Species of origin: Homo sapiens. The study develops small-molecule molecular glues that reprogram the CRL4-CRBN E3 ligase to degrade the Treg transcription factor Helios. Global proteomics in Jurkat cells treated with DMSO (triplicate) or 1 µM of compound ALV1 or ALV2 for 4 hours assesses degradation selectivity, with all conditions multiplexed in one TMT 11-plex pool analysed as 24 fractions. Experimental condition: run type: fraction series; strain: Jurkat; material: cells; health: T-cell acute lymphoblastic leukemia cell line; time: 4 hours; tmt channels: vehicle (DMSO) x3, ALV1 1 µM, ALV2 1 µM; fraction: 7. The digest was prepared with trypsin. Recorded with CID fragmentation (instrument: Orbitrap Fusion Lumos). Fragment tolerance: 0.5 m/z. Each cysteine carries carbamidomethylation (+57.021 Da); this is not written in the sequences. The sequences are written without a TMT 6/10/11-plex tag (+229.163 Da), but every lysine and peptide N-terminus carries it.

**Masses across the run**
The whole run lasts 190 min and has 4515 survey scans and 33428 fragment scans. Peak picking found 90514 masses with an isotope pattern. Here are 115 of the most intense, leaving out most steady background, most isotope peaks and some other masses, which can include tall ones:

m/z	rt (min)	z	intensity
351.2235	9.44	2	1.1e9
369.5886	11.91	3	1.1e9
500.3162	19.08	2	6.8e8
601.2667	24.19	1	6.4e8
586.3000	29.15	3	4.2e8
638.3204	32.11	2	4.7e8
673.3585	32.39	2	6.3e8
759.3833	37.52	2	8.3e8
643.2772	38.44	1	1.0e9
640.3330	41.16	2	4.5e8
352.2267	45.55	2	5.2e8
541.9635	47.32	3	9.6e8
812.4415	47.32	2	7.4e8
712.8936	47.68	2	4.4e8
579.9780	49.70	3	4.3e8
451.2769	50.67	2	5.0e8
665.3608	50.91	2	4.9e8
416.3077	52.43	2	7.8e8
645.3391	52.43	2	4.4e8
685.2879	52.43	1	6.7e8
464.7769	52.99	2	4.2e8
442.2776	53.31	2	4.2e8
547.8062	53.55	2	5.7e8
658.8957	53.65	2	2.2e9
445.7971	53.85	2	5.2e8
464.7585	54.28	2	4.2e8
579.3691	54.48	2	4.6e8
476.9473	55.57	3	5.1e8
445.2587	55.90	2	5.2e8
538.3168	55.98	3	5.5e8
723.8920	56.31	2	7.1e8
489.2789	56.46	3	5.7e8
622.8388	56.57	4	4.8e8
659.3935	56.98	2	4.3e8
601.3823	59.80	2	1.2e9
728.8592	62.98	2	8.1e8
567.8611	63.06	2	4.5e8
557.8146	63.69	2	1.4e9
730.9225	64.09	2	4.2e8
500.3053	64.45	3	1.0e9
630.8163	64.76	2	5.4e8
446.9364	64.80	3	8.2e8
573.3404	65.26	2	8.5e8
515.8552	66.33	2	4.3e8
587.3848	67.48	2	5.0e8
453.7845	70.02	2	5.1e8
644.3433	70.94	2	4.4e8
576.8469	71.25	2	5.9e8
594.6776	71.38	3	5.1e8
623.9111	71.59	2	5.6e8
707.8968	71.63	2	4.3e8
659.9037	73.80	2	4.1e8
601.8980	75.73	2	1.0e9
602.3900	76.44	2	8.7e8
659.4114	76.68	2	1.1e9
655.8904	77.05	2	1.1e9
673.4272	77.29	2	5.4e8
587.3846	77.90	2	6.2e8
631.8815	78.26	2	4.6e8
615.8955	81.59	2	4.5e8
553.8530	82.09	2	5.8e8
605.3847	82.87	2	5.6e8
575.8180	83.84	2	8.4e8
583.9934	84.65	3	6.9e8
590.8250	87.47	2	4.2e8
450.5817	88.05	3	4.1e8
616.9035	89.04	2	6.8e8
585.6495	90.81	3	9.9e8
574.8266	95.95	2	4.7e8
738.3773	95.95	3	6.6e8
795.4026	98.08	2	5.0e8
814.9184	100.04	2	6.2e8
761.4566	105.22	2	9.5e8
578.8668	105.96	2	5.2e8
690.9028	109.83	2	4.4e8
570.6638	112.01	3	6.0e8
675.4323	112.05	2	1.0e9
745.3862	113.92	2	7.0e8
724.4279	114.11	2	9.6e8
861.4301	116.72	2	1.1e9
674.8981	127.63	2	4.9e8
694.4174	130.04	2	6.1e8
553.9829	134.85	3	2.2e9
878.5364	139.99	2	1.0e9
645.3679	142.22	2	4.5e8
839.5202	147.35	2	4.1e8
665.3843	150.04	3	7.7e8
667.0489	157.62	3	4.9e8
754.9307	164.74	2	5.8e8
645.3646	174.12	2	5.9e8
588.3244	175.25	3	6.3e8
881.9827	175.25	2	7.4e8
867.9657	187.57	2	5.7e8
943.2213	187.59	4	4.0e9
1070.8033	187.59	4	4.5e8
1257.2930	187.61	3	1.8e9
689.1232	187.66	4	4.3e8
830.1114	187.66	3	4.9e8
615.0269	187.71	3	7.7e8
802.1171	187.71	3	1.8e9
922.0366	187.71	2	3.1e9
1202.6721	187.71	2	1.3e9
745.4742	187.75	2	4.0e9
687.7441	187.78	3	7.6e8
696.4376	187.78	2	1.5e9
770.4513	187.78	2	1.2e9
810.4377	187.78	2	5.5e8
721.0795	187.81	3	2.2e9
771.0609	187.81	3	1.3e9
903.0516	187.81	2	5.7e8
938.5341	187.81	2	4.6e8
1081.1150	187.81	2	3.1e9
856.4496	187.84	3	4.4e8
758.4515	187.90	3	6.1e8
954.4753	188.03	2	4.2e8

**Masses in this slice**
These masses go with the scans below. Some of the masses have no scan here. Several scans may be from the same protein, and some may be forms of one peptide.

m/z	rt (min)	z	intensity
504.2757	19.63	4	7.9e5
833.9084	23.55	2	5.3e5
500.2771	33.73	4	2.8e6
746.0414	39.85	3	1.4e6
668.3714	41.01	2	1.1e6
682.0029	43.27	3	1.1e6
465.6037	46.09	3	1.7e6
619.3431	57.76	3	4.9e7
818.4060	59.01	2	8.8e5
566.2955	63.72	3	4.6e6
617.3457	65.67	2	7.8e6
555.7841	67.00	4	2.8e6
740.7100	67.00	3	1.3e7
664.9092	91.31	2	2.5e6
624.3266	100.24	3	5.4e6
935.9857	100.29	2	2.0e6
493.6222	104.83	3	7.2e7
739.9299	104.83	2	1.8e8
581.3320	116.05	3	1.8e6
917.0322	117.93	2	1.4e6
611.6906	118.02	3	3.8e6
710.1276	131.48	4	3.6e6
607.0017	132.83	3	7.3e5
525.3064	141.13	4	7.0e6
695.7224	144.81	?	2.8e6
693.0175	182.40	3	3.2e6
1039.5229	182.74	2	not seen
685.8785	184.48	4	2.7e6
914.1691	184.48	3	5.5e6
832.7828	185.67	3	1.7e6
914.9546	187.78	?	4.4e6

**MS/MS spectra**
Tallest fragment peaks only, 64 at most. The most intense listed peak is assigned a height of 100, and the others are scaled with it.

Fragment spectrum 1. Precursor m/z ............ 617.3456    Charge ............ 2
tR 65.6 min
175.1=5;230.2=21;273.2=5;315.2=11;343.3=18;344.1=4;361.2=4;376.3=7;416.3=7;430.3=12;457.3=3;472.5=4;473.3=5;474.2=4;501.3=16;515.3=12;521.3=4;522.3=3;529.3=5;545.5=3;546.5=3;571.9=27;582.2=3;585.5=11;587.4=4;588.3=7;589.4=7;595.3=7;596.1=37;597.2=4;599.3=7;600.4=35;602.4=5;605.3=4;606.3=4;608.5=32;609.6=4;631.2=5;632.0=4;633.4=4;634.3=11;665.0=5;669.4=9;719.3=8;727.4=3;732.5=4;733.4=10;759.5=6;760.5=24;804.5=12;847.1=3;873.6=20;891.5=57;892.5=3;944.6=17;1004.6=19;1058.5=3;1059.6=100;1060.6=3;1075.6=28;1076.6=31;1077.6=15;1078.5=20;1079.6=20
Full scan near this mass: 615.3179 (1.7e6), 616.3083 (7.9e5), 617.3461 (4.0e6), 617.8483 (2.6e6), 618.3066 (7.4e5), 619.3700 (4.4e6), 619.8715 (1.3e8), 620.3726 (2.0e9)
Interpreted peaks: 175.1: y1+; 273.2: y2-NH3+; 315.2: a1+; 343.3: b1+; 361.2: y3+; 430.3: b2+; 457.3: y4-NH3+; 473.3: a3+; 501.3: b3+; 600.4: b4+; 608.5: prec-H2O++; 634.3: y5+; 732.5: a5+; 733.4: y6+; 760.5: b5+; 804.5: y7+; 873.6: b6+; 891.5: y8+; 892.5: y8+ M+1; 944.6: b7+; 1059.6: b8+; 1060.6: b8+ M+1
Sequence: LSAVCIADR [0.99]
From: Probable ATP-dependent RNA helicase DHX40 (DHX40, Q8IX18)

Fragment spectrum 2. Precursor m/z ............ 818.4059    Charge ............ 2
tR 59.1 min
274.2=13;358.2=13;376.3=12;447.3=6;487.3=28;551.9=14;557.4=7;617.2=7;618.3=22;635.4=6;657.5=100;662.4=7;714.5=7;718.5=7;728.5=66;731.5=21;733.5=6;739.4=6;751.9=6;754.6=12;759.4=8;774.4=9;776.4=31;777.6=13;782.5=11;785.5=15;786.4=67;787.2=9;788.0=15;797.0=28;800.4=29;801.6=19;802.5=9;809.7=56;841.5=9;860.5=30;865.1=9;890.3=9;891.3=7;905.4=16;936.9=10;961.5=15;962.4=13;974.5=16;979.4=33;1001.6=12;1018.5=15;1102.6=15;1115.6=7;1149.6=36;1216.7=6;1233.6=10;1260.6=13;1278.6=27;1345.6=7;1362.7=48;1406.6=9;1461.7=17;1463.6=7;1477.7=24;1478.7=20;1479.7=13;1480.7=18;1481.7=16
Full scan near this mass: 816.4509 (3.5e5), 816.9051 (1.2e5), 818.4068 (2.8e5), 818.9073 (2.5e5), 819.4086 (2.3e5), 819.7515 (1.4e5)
Interpreted peaks: 274.2: y2+; 358.2: b1+; 487.3: b2+; 618.3: b3+; 662.4: y5+; 714.5: b4-NH3+; 731.5: b4+; 759.4: y6-NH3+; 776.4: y6+; 777.6: y6+ M+1; 809.7: prec-H2O++; 860.5: b5+; 905.4: y7+; 974.5: b6+; 1018.5: y8+; 1102.6: b7+; 1149.6: y9+; 1216.7: b8-NH3+; 1233.6: b8+; 1260.6: y10-H2O+; 1278.6: y10+; 1345.6: b9-NH3+; 1362.7: b9+; 1461.7: b10+
Sequence: QQ[Deamidated]MLENQMEVR [0.98]
From: Spectrin beta chain, non-erythrocytic 1 (SPTBN1, Q01082)

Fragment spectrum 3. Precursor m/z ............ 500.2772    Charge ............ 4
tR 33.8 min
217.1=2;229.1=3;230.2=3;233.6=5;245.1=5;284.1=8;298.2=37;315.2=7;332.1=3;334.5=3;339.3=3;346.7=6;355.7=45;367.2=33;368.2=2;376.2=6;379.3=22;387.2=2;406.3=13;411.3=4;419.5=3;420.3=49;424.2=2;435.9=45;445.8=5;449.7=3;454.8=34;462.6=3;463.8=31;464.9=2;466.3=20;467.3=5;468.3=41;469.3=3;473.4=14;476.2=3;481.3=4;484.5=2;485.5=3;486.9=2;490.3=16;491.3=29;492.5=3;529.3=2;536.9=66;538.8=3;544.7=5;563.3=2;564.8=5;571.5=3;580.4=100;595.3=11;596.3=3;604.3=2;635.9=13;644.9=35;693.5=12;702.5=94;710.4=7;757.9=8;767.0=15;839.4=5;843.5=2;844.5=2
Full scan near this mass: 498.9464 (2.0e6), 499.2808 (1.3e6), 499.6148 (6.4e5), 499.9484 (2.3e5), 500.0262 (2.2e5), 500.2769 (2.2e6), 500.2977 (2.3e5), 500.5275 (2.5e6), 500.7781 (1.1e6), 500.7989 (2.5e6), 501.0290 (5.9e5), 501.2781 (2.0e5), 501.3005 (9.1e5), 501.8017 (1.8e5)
Interpreted peaks: 298.2: b3++; 339.3: a1+; 355.7: b4++; 367.2: b1+; 368.2: b1+ M+1; 376.2: y1+; 379.3: y4++; 420.3: b5++; 435.9: y5++; 454.8: b6-H2O++; 463.8: b6++; 466.3: b2+; 467.3: b2+ M+1; 473.4: y2+; 490.3: b7-H2O++; 536.9: y7++; 564.8: b8++; 580.4: y8++; 595.3: b3+; 596.3: b3+ M+1; 635.9: y9-H2O++; 644.9: y9++; 693.5: y10-H2O++; 702.5: y10++; 710.4: b4+; 757.9: y11-H2O++; 767.0: y11++; 839.4: b5+
Sequence: HVEDESAMLQRPK [0.99]
From: Protein arginine N-methyltransferase 9 (PRMT9, Q6P2P2)

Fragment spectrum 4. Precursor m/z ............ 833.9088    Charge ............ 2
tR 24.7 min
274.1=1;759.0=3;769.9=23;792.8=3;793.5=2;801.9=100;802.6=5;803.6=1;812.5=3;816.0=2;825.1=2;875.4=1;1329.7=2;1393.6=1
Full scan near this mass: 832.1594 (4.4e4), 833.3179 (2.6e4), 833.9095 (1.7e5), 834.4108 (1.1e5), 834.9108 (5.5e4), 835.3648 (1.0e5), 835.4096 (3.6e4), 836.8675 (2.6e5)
Interpreted peaks: 274.1: y2+; 875.4: b5+; 1393.6: b9+
Sequence: QQM[Oxidation]LENQM[Oxidation]EVR [0.60]
From: Spectrin beta chain, non-erythrocytic 1 (SPTBN1, Q01082), if the peptide is right

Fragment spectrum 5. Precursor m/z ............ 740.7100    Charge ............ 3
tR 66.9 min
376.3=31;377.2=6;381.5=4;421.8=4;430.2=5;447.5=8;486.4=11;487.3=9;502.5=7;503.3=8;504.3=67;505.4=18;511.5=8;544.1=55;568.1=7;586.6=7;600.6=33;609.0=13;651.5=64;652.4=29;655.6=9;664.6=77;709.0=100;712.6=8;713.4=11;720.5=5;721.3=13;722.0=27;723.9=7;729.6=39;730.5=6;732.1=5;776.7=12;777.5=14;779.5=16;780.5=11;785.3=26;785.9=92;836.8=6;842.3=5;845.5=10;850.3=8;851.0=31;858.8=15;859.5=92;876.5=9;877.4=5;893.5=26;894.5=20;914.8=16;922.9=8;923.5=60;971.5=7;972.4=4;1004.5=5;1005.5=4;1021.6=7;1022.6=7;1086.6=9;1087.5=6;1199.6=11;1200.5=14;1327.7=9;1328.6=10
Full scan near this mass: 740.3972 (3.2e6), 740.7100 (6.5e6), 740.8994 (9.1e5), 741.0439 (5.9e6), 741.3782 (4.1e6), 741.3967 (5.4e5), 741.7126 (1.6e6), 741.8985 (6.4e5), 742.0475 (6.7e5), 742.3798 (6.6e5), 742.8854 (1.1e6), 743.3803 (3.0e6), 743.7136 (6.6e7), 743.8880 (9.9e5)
Interpreted peaks: 376.3: y1+; 377.2: y1+ M+1; 421.8: b5++; 447.5: y5++; 486.4: y2-H2O+ or b6++; 504.3: y2+; 505.4: y2+ M+1; 511.5: y6++; 544.1: b7++; 568.1: y7++; 600.6: b8++; 651.5: y3+; 652.4: y3+ M+1; 655.6: b9-H2O++; 664.6: b9++; 721.3: b10++; 779.5: y4+; 785.3: b11++; 842.3: b5+; 858.8: b12++; 876.5: y5-NH3+; 877.4: y5-NH3+ M+1; 893.5: y5+; 922.9: b13++; 971.5: b6+; 972.4: b6+ M+1; 1004.5: y6-NH3+; 1021.6: y6+; 1086.6: b7+; 1087.5: b7+ M+1; 1199.6: b8+; 1327.7: b9+
Sequence: HQSEMEDLQNQFQK [0.99]
From: Pericentrin (PCNT, O95613)

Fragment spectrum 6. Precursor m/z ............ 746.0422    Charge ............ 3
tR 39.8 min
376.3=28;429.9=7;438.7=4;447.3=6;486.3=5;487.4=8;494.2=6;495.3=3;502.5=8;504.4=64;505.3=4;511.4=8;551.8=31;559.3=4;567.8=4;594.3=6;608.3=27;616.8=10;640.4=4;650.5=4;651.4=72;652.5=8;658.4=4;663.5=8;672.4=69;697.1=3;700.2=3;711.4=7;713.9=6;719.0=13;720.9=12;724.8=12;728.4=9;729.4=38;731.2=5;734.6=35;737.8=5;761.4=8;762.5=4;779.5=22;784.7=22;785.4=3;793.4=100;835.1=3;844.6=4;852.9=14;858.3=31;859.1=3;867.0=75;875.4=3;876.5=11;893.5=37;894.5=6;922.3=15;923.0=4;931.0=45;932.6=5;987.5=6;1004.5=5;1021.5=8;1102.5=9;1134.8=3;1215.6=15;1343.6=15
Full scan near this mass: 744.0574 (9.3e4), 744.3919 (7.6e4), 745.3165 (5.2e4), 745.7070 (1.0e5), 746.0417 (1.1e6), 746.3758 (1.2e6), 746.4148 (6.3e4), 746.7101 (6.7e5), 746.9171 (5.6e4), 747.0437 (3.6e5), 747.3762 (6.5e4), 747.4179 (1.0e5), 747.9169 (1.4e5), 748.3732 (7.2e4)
Against scan 5, this peptide measures about 16.00 Da heavier. The peaks in common include scan 5's y2+, y3+, y4+, y5+, y5++, y6+, y6++ and y7++. Moved by the same mass, divided by the ion's charge: that scan's b5++ to 429.9, b6+ to 987.5, b7+ to 1102.5, b7++ to 551.8, b8+ to 1215.6.
Interpreted peaks: 376.3: y1+; 429.9: b5++; 447.3: y5++; 486.3: y2-H2O+; 487.4: y2-NH3+; 504.4: y2+; 505.3: y2+ M+1; 511.4: y6++; 551.8: b7++; 567.8: y7++; 608.3: b8++; 616.8: y8-NH3++ or y8-H2O++; 651.4: y3+; 652.5: y3+ M+1; 663.5: b9-H2O++; 672.4: b9++; 711.4: b4+; 729.4: b10++; 761.4: y4-H2O+; 779.5: y4+; 784.7: b11-H2O++; 793.4: b11++; 867.0: b12++; 875.4: y5-H2O+; 876.5: y5-NH3+; 893.5: y5+; 894.5: y5+ M+1; 931.0: b13++; 987.5: b6+; 1004.5: y6-NH3+; 1021.5: y6+; 1102.5: b7+; 1134.8: y7+; 1215.6: b8+; 1343.6: b9+
Sequence: HQSEM[Oxidation]EDLQNQFQK [0.99]
From: Pericentrin (PCNT, O95613)

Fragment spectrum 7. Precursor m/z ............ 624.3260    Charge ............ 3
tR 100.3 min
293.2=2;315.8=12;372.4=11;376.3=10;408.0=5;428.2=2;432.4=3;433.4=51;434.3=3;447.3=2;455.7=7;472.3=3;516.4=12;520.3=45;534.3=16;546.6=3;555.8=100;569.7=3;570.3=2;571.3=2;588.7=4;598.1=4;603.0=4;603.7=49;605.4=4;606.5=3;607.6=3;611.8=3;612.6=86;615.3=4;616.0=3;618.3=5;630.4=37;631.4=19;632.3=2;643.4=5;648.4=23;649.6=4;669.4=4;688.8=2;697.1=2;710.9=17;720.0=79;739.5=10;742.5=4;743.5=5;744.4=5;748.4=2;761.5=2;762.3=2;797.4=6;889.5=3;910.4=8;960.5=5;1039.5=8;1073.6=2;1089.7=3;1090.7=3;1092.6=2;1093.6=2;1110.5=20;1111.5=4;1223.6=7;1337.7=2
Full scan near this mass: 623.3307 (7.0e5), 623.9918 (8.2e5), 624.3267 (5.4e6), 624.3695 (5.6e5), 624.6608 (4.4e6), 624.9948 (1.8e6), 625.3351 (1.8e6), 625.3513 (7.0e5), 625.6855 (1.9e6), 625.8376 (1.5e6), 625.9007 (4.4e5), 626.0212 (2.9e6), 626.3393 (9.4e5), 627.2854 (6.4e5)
Interpreted peaks: 372.4: y5-H2O++; 376.3: y1+; 433.4: y2+; 434.3: y2+ M+1; 472.3: y7-H2O++; 516.4: y3-H2O+; 520.3: b6++; 534.3: y3+; 555.8: b7++; 612.6: b8++; 630.4: y4-H2O+; 648.4: y4+; 649.6: y4+ M+1; 669.4: b9++; 710.9: b10-H2O++; 720.0: b10++; 739.5: b11-H2O++; 743.5: y5-H2O+; 748.4: b11++; 761.5: y5+; 797.4: b4+; 910.4: b5+; 1039.5: b6+; 1110.5: b7+; 1111.5: b7+ M+1; 1223.6: b8+; 1337.7: b9+
Sequence: CDEYIEALNTGK [0.99]
From: DNA-directed RNA polymerase III subunit RPC1 (POLR3A, O14802)

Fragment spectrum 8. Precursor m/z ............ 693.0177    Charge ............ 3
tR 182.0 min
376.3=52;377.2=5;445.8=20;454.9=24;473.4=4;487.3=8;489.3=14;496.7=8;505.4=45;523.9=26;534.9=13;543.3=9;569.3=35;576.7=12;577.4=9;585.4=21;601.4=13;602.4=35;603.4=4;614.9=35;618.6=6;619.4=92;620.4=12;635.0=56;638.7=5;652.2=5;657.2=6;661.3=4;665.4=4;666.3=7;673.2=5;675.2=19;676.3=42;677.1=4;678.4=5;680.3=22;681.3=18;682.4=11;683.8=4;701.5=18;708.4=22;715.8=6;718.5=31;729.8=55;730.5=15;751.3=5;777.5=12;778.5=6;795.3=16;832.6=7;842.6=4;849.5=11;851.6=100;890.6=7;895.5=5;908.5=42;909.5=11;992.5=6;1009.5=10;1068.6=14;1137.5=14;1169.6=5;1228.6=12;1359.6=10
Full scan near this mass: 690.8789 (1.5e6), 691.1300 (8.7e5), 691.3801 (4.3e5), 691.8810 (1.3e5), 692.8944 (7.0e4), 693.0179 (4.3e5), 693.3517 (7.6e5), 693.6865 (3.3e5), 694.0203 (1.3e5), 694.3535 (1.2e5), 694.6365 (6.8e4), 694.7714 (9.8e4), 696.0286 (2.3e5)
Interpreted peaks: 376.3: y1+; 377.2: y1+ M+1; 445.8: b6-H2O++; 454.9: b6++; 487.3: y2-H2O+; 505.4: y2+; 534.9: b7++; 577.4: b3+; 585.4: y7++; 601.4: y3-H2O+; 602.4: y3-NH3+; 603.4: y3-NH3+ M+1; 614.9: b8++; 619.4: y3+; 620.4: y3+ M+1; 676.3: y9-H2O++; 680.3: b9++; 701.5: y4-NH3+; 708.4: b4+; 718.5: y4+; 729.8: b10++; 777.5: b5-H2O+; 778.5: b5-H2O+ M+1; 795.3: b5+; 842.6: b12-H2O++; 849.5: y5+; 851.6: b12++; 890.6: b6-H2O+; 908.5: b6+; 909.5: b6+ M+1; 992.5: y6-NH3+; 1009.5: y6+; 1068.6: b7+; 1169.6: y7+; 1228.6: b8+; 1359.6: b9+
Sequence: AYLMSICCMVNEK [0.99]
From: RNA helicase aquarius (AQR, O60306)

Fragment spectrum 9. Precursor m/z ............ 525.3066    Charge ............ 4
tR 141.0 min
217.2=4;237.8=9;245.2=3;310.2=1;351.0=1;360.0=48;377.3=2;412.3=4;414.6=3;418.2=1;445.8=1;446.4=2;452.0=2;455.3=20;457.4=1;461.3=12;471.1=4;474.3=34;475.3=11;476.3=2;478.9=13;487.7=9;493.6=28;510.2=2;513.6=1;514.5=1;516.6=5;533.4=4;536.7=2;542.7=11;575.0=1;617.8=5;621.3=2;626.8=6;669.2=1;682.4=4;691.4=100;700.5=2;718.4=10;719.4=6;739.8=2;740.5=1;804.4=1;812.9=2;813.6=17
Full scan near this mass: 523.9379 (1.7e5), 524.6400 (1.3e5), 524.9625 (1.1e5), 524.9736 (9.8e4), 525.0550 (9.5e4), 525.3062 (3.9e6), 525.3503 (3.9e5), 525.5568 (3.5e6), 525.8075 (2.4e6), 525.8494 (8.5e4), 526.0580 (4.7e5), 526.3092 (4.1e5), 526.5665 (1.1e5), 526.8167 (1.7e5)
Interpreted peaks: 237.8: y4++; 360.0: y6++; 412.3: a2+; 461.3: b10+++; 471.1: b6++; 474.3: y4+; 475.3: y4+ M+1; 493.6: b11+++; 542.7: b12+++; 691.4: b10++; 700.5: y6-H2O+; 718.4: y6+
Sequence: PLHLHIIPTEPFPTTR [0.90]
From: RNA helicase aquarius (AQR, O60306)

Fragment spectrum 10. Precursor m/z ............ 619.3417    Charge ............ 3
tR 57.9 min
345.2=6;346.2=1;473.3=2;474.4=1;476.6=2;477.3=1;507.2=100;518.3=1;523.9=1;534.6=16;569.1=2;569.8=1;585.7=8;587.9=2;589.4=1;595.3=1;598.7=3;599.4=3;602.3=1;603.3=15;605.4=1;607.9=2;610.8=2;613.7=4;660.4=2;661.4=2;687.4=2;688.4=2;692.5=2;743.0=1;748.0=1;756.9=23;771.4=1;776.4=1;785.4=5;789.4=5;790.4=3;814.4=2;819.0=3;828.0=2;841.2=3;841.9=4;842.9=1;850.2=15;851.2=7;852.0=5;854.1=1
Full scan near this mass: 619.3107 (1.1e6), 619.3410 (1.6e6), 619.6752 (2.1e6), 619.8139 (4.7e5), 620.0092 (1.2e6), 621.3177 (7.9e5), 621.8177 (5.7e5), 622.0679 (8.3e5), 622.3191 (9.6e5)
Interpreted peaks: 534.6: b5++; 660.4: y5+; 756.9: b8++ or y10++; 789.4: y6+; 790.4: y6+ M+1
Sequence: DHIKDEWEGLR [0.99]
From: RNA helicase aquarius (AQR, O60306)

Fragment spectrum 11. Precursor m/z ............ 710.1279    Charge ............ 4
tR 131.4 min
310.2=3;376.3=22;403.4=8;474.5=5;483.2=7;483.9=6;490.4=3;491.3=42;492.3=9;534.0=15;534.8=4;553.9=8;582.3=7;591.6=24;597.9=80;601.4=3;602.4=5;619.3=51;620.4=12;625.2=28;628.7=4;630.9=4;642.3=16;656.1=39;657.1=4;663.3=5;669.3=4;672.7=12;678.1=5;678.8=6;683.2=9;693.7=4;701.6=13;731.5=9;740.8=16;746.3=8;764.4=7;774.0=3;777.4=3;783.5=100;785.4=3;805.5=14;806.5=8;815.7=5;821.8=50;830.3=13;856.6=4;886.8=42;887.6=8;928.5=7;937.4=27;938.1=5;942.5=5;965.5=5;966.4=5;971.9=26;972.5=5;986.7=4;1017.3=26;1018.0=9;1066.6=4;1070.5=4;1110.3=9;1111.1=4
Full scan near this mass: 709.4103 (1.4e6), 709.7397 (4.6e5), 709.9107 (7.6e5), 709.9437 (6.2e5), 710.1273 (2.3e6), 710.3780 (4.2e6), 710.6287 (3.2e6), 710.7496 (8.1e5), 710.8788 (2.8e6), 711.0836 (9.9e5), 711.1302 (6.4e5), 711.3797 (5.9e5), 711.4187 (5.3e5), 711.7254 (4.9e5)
Interpreted peaks: 310.2: y3++; 376.3: y1+; 403.4: y4++; 491.3: y2+; 492.3: y2+ M+1; 534.0: y6++; 553.9: b13+++; 591.6: b8++ or b14+++; 601.4: y3-H2O+; 602.4: y3-NH3+; 619.3: y3+; 620.4: y3+ M+1; 625.2: b15+++; 656.1: b9++; 740.8: b17+++; 764.4: y11++; 783.5: b18+++; 805.5: y4+; 806.5: y4+ M+1; 821.8: b19+++; 830.3: b13++; 886.8: b14++; 937.4: b15++; 965.5: y5+; 971.9: y15++; 1017.3: b16++; 1066.6: y6+; 1110.3: b17++
Sequence: RELHMLATEPPPGITCWQDK [0.99]
From: Ubiquitin-conjugating enzyme E2 T (UBE2T, Q9NPD8)

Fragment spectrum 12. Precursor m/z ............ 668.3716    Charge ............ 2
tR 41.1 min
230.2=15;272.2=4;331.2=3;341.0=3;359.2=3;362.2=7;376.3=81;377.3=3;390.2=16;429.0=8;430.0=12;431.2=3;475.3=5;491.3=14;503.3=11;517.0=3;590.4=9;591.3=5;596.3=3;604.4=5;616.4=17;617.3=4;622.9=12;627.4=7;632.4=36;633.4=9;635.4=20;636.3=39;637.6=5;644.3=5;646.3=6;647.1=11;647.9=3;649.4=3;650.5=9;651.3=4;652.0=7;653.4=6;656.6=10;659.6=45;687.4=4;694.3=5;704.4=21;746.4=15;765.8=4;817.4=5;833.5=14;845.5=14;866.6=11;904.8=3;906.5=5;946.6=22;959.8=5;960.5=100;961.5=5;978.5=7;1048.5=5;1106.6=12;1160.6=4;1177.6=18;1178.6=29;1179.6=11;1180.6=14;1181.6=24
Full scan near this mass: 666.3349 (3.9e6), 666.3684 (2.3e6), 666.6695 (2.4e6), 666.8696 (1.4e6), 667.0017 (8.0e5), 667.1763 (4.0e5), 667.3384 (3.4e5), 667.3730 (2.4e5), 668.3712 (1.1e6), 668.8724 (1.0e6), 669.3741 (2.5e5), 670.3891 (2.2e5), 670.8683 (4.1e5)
Interpreted peaks: 359.2: y1-NH3+; 362.2: a1+; 376.3: y1+; 377.3: y1+ M+1; 390.2: b1+; 475.3: a2+; 491.3: y2+; 503.3: b2+; 590.4: y3+; 604.4: a3+; 632.4: b3+; 633.4: b3+ M+1; 659.6: prec-H2O++; 687.4: y4-NH3+; 704.4: y4+; 746.4: b4+; 817.4: a5+; 833.5: y5+; 845.5: b5+; 946.6: y6+; 960.5: b6+; 961.5: b6+ M+1
Sequence: CLENVDK [0.99]
From: Spectrin beta chain, non-erythrocytic 1 (SPTBN1, Q01082) (or a close relative)

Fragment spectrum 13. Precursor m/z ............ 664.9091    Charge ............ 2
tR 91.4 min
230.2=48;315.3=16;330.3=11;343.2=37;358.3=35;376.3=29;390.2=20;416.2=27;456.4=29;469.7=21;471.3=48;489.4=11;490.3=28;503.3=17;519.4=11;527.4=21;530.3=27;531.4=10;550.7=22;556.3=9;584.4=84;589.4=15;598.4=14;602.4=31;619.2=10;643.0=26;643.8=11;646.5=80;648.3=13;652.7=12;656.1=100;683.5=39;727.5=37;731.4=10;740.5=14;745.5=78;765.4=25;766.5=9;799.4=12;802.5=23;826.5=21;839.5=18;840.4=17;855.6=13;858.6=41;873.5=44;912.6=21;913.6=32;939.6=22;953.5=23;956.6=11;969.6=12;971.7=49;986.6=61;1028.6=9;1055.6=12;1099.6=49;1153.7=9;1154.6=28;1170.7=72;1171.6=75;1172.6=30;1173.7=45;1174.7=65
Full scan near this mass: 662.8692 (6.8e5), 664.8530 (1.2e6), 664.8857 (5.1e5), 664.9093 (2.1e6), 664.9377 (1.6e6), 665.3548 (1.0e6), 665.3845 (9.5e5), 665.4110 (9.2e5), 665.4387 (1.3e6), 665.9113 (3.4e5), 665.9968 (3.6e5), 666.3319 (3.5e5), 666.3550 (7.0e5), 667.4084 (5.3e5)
Interpreted peaks: 315.3: a1+; 343.2: b1+; 456.4: b2+; 527.4: b3+; 598.4: b4+; 602.4: y5+; 656.1: prec-H2O++; 727.5: b5+; 731.4: y6+; 802.5: y7+; 855.6: b6+; 873.5: y8+; 939.6: b7-NH3+; 956.6: b7+; 969.6: y9-NH3+; 986.6: y9+; 1055.6: b8+; 1154.6: b9+
Sequence: LLAAEQTVVR [0.99]
From: Pericentrin (PCNT, O95613)

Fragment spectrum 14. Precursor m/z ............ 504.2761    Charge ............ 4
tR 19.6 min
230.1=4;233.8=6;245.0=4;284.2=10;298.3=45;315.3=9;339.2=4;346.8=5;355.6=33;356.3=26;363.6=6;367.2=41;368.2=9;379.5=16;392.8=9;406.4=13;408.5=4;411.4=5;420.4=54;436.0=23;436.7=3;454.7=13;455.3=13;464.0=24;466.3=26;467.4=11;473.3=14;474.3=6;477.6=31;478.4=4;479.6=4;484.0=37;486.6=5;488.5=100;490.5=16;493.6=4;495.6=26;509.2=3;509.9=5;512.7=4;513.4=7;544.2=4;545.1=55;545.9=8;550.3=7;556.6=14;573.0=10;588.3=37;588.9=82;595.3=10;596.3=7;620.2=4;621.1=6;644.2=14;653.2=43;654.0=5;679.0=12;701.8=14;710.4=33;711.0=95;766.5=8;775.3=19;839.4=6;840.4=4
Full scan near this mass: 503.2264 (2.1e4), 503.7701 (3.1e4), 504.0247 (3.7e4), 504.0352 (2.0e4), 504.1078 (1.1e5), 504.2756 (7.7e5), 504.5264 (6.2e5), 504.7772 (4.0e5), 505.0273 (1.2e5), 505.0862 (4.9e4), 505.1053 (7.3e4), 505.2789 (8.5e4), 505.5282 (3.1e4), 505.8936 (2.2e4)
Relative to scan 3, the neutral mass is about 16.00 Da heavier. Recurring here: scan 3's b3+, b3++, b4++, b5+, b5++, b6++, y2+ and y4++. Moved by the same mass, divided by the ion's charge: that scan's b8++ to 573.0, y7++ to 545.1, y8++ to 588.3, y9++ to 653.2, y11++ to 775.3.
Interpreted peaks: 233.8: b2++; 298.3: b3++; 315.3: y3++; 339.2: a1+; 355.6: b4++; 367.2: b1+; 368.2: b1+ M+1; 379.5: y4++; 392.8: y8+++; 420.4: b5++; 436.0: y5++ or y9+++; 464.0: b6++; 466.3: b2+; 467.4: b2+ M+1; 473.3: y2+; 474.3: y2+ M+1; 490.5: b7-H2O++; 545.1: y7++; 573.0: b8++; 588.3: y8++; 595.3: b3+; 653.2: y9++; 710.4: b4+ or y10++; 775.3: y11++; 839.4: b5+; 840.4: b5+ M+1
Sequence: HVEDESAM[Oxidation]LQRPK [0.99]
From: Protein arginine N-methyltransferase 9 (PRMT9, Q6P2P2)

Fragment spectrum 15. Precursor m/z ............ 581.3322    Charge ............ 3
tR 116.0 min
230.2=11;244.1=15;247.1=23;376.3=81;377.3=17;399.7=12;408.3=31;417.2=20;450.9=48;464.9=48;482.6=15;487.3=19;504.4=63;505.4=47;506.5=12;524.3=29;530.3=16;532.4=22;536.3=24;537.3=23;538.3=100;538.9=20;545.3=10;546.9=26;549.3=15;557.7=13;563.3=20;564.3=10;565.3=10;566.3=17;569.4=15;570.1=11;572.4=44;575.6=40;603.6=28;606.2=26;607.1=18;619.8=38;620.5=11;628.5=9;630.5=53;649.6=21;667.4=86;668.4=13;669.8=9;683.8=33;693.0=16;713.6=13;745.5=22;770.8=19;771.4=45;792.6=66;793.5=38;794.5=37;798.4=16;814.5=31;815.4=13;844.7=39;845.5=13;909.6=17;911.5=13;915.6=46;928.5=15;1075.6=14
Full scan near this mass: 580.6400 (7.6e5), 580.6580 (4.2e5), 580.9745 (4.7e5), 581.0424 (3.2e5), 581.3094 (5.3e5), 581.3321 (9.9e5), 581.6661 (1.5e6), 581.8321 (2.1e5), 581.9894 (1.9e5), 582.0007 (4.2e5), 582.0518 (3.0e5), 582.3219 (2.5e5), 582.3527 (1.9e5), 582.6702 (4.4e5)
Interpreted peaks: 376.3: y1+; 377.3: y1+ M+1; 487.3: a2+ or y2-NH3+; 504.4: y2+; 538.3: b6++; 575.6: prec-H2O+++; 619.8: b7++; 667.4: y3+; 668.4: y3+ M+1; 683.8: b8++; 814.5: y4+; 928.5: b5+; 1075.6: b6+
Sequence: REWNLFYQK [0.99]
From: ATP-dependent DNA helicase Q5 (RECQL5, O94762)

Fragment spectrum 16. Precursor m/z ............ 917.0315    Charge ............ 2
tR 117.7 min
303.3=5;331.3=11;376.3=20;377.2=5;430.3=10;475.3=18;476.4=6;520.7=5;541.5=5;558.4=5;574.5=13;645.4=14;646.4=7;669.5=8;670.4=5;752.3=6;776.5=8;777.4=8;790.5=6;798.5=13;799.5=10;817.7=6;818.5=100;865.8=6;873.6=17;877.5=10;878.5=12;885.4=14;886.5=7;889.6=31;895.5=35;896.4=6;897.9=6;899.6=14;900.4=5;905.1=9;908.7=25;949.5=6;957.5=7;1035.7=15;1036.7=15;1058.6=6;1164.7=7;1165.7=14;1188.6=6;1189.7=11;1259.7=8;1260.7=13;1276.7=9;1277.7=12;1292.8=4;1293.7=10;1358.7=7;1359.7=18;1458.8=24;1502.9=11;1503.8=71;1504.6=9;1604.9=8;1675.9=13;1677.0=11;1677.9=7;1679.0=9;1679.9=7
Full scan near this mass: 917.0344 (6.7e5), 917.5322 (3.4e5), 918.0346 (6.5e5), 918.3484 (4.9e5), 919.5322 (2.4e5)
Interpreted peaks: 303.3: a1+; 331.3: b1+; 376.3: y1+; 377.2: y1+ M+1; 430.3: y6-H2O++; 475.3: y2+; 476.4: y2+ M+1; 541.5: b3+; 574.5: y3+; 645.4: y4+; 646.4: y4+ M+1; 669.5: b4+; 776.5: y5+; 798.5: b5+; 877.5: y6+; 885.4: b6+; 886.5: b6+ M+1; 1035.7: y8+; 1164.7: y9+; 1188.6: b9+; 1259.7: b10+; 1292.8: y10+; 1358.7: b11+; 1502.9: y12+
Sequence: TPLQESATMAVVK [0.99]
From: ATP-dependent DNA helicase Q5 (RECQL5, O94762)

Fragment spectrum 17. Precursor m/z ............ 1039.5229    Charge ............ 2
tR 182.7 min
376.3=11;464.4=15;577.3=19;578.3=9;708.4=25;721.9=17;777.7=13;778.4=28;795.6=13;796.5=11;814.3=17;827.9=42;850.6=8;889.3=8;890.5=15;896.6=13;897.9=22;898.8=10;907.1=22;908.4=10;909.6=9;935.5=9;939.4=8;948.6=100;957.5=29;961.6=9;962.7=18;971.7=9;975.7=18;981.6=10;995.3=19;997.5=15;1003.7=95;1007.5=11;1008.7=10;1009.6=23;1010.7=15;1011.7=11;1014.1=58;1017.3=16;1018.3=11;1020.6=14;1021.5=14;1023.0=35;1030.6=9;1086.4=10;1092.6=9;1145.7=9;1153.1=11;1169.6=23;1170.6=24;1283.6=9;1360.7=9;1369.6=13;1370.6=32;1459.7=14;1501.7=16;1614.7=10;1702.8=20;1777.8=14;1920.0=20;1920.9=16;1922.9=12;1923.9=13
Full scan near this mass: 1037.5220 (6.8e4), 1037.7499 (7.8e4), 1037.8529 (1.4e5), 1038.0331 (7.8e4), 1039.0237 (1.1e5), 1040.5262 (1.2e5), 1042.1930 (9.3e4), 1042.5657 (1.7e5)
Against scan 8, this peptide measures about 1.00 Da heavier. The peaks in common include that scan's b3+, b4+, b5+, b6+ and y1+.
Interpreted peaks: 376.3: y1+; 464.4: b2+; 577.3: b3+; 578.3: b3+ M+1; 708.4: b4+; 795.6: b5+; 850.6: y5+; 890.5: b6-H2O+; 908.4: b6+; 1030.6: prec-H2O++; 1170.6: y7+; 1283.6: y8+; 1370.6: y9+; 1501.7: y10+; 1614.7: y11+; 1702.8: b12+; 1777.8: y12+
Sequence: AYLMSICCMVN[Deamidated]EK [0.90]
From: RNA helicase aquarius (AQR, O60306)

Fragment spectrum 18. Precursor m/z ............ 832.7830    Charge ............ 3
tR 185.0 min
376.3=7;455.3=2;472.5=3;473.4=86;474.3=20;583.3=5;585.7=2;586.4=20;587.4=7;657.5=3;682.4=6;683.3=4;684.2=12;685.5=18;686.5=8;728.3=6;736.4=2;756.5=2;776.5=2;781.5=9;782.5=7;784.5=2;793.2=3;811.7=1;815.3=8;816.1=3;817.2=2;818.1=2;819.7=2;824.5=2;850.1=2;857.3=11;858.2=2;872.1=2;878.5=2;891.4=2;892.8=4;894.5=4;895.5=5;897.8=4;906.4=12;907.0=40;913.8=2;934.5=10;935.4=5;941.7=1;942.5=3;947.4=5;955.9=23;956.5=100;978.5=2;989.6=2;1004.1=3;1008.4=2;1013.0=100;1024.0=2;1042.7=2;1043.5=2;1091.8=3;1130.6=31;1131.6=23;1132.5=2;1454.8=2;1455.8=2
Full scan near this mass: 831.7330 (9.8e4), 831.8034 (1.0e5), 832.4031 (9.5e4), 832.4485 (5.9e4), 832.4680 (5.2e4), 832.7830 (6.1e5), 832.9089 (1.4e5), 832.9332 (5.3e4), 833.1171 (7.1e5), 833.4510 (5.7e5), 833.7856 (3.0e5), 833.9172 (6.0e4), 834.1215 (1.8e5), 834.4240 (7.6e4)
Interpreted peaks: 376.3: y1+; 473.4: y2+; 474.3: y2+ M+1; 586.4: y3+; 587.4: y3+ M+1; 684.2: y10++; 685.5: y4+; 686.5: y4+ M+1; 736.4: b4+; 815.3: b5-H2O+; 857.3: b13++; 895.5: y6-H2O+; 906.4: a6+ or b14++; 934.5: b6+; 935.4: b6+ M+1; 955.9: b15++; 1013.0: b16++; 1042.7: y7+; 1043.5: y7+ M+1; 1130.6: b8+; 1131.6: b8+ M+1; 1454.8: b11+
Sequence: DM[Oxidation]EDPTPVPNIEEVVLPK [0.99]
From: SWI/SNF complex subunit SMARCC1 (SMARCC1, Q92922)

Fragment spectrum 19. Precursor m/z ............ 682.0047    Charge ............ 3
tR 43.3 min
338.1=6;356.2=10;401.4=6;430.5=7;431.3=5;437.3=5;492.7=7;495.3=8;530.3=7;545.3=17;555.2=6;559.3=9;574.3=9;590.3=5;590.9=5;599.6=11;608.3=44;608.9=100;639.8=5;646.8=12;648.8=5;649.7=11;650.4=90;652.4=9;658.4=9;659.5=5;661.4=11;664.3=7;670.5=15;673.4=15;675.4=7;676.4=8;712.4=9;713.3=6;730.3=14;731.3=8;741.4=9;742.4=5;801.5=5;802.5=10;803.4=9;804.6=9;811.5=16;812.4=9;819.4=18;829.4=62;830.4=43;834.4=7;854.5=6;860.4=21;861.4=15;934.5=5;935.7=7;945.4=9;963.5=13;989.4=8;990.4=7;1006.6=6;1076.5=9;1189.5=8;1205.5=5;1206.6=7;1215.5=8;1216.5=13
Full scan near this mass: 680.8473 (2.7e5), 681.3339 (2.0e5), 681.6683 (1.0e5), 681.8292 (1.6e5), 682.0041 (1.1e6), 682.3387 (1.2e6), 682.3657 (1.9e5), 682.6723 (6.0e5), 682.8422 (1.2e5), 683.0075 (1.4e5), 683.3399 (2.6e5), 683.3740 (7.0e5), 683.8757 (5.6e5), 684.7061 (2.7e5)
Interpreted peaks: 437.3: y3+; 495.3: y9++; 574.3: y4+; 608.3: y11++; 649.7: b10++; 675.4: y5+; 712.4: b4-H2O+; 713.3: b4-H2O+ M+1; 730.3: b4+; 731.3: b4+ M+1; 801.5: a5+; 811.5: b5-H2O+; 812.4: b5-H2O+ M+1; 829.4: b5+; 830.4: b5+ M+1; 860.4: y8+; 935.7: b15++; 989.4: y9+; 1215.5: y11+
Sequence: YYSSVPEEGGATHVYR [0.99]
From: A-kinase-interacting protein 1 (AKIP1, Q9NQ31)

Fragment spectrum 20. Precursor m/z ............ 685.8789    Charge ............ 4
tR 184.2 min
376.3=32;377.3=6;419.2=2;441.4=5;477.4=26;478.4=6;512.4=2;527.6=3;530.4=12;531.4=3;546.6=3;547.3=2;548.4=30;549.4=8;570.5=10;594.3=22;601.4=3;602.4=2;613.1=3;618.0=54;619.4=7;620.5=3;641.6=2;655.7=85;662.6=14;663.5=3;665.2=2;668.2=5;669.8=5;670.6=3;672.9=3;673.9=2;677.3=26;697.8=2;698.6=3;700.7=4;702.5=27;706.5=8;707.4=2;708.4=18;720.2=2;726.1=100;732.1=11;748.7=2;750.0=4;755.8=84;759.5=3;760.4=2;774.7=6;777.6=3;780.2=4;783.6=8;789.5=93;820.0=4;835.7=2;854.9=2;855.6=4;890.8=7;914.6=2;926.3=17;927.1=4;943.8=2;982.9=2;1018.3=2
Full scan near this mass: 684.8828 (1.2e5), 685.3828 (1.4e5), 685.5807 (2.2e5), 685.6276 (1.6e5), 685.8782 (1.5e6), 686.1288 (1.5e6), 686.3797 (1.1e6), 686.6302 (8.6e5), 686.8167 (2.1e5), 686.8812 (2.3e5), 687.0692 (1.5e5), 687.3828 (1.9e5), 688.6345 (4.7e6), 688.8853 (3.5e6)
Interpreted peaks: 376.3: y1+; 377.3: y1+ M+1; 477.4: y2+; 478.4: y2+ M+1; 530.4: y3-H2O+; 548.4: y3+; 549.4: y3+ M+1; 601.4: y4-H2O+; 602.4: y4-H2O+ M+1; 619.4: y4+; 620.5: y4+ M+1; 662.6: b10++; 706.5: y5+; 707.4: y5+ M+1; 777.6: y6+; 926.3: b17++
Sequence: VEHEISEGNVATAAAAALASAATK [0.99]
From: SWI/SNF complex subunit SMARCC1 (SMARCC1, Q92922)

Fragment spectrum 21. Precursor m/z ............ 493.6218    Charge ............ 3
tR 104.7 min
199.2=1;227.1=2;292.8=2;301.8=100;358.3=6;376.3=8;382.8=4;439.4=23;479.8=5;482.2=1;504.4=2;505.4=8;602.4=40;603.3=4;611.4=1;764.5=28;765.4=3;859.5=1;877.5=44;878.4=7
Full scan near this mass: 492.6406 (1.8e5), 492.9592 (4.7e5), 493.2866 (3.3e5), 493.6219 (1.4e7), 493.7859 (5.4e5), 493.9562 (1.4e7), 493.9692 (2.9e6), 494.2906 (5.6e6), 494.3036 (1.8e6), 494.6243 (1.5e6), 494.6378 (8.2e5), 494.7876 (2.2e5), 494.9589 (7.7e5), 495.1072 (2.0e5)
Interpreted peaks: 301.8: y3++; 376.3: y1+; 382.8: b4++; 439.4: b5++; 505.4: y2+; 602.4: y3+; 603.3: y3+ M+1; 764.5: b4+; 765.4: b4+ M+1; 877.5: b5+; 878.4: b5+ M+1
Sequence: YLEELPEK [0.99]
From: Glutathione S-transferase Mu 1 (GSTM1, P09488) (or a close relative)

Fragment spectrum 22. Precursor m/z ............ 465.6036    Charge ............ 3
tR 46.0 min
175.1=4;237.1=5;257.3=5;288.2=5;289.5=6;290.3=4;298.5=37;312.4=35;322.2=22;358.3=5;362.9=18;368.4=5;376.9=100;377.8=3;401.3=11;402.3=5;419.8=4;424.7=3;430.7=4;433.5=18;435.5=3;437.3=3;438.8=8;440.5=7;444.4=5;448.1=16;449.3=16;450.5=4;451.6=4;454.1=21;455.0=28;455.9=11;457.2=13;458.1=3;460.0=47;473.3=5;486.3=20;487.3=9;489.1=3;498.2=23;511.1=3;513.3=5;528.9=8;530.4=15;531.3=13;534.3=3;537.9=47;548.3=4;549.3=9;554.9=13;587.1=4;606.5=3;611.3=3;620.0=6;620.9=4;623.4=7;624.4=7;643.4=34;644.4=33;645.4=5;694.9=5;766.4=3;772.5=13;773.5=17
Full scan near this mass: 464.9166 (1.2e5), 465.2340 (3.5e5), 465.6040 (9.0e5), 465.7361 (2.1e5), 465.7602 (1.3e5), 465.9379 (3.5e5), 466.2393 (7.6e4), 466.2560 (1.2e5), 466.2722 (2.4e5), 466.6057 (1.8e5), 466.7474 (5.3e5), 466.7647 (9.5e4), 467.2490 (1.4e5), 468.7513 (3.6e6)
Interpreted peaks: 175.1: y1+; 288.2: y2+; 312.4: b3++; 322.2: y5++; 358.3: b1+; 376.9: b4++; 401.3: y3+; 433.5: b5++; 460.0: prec-H2O+++; 486.3: b2+; 487.3: b2+ M+1; 498.2: b6++; 530.4: y4+; 623.4: b3+; 643.4: y5+; 772.5: y6+
Sequence: QQHELELLR [0.99]
From: Pericentrin (PCNT, O95613)

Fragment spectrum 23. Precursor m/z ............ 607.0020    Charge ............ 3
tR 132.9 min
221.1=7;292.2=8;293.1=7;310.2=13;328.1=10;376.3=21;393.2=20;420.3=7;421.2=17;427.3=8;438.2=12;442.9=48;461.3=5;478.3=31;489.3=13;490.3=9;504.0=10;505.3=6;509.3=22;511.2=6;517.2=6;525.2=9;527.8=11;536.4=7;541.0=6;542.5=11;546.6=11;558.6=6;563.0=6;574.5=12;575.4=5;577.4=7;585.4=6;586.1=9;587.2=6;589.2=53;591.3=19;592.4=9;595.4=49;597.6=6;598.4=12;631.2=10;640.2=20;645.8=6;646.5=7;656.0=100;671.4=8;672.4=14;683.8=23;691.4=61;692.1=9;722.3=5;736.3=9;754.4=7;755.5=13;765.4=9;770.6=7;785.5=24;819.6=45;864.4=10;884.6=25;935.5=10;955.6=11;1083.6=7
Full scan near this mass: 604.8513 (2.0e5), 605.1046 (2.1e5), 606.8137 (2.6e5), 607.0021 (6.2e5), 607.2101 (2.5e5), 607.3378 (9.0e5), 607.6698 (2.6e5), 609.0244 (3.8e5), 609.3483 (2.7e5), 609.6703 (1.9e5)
Interpreted peaks: 292.2: y2-H2O+; 310.2: y2+; 420.3: y3-H2O+; 438.2: y3+; 442.9: b6++; 478.3: b7++; 509.3: y4+; 542.5: b8++; 591.3: y5-NH3+; 592.4: y5-NH3+ M+1; 597.6: b9-H2O++; 656.0: b10++; 672.4: b4+; 691.4: b11++; 736.3: y6+; 755.5: b12++; 785.5: b5+; 819.6: b13++; 864.4: y7+; 884.6: b6+; 935.5: y8+; 955.6: b7+; 1083.6: b8+
Sequence: INSQLVAQQVAQQY [0.99]
From: RING1 and YY1-binding protein (RYBP, Q8N488)

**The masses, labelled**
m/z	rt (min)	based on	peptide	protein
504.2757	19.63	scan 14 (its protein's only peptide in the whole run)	HVEDESAM[Oxidation]LQRPK	PRMT9 (rests on one peptide)
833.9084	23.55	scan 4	QQM[Oxidation]LENQM[Oxidation]EVR (uncertain)	SPTBN1, if the peptide is right
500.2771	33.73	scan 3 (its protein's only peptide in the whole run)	HVEDESAMLQRPK	PRMT9 (rests on one peptide)
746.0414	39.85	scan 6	HQSEM[Oxidation]EDLQNQFQK	PCNT
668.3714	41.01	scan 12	CLENVDK	SPTBN1 (or a close relative)
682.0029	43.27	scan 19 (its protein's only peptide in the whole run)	YYSSVPEEGGATHVYR	AKIP1 (rests on one peptide)
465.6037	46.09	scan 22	QQHELELLR	PCNT
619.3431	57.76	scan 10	DHIKDEWEGLR	AQR
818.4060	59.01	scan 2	QQ[Deamidated]MLENQMEVR	SPTBN1
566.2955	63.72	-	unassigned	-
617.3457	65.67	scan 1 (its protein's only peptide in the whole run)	LSAVCIADR	DHX40 (rests on one peptide)
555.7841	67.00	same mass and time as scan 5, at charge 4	HQSEMEDLQNQFQK	PCNT
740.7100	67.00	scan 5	HQSEMEDLQNQFQK	PCNT
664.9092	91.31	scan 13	LLAAEQTVVR	PCNT
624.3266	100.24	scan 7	CDEYIEALNTGK	POLR3A
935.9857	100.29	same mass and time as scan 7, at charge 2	CDEYIEALNTGK	POLR3A
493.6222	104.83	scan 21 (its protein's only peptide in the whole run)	YLEELPEK	GSTM1 (or a close relative) (rests on one peptide)
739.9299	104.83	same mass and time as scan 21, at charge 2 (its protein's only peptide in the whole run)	YLEELPEK	GSTM1 (or a close relative) (rests on one peptide)
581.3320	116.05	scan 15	REWNLFYQK	RECQL5
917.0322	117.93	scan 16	TPLQESATMAVVK	RECQL5
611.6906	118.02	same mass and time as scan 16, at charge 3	TPLQESATMAVVK	RECQL5
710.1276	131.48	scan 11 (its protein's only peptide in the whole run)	RELHMLATEPPPGITCWQDK	UBE2T (rests on one peptide)
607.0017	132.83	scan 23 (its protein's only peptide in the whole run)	INSQLVAQQVAQQY	RYBP (rests on one peptide)
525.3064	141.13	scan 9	PLHLHIIPTEPFPTTR	AQR
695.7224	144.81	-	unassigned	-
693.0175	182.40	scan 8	AYLMSICCMVNEK	AQR
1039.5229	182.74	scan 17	AYLMSICCMVN[Deamidated]EK	AQR
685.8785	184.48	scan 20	VEHEISEGNVATAAAAALASAATK	SMARCC1
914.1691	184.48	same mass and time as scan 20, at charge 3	VEHEISEGNVATAAAAALASAATK	SMARCC1
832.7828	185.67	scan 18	DM[Oxidation]EDPTPVPNIEEVVLPK	SMARCC1
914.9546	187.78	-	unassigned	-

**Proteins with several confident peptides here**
- Scans 2 and 12: 2 peptides of Spectrin beta chain, non-erythrocytic 1 (SPTBN1, Q01082). These scans cover residues 112-118 and 1422-1432 of its 2364 residues. 1 of the peptides could also come from a close relative. Scan 4 may belong here too.
- Scans 5, 6, 13 and 22: 3 peptides of Pericentrin (PCNT, O95613). These scans cover residues 299-307, 369-382 and 2598-2607 of its 3336 residues.
- Scans 8, 9, 10 and 17: 3 peptides of RNA helicase aquarius (AQR, O60306). These scans cover residues 89-101, 547-557 and 1327-1342 of its 1485 residues.
- Scans 15 and 16: 2 peptides of ATP-dependent DNA helicase Q5 (RECQL5, O94762). These scans cover residues 31-43 and 502-510 of its 991 residues.
- Scans 18 and 20: 2 peptides of SWI/SNF complex subunit SMARCC1 (SMARCC1, Q92922). These scans cover residues 370-387 and 857-880 of its 1105 residues.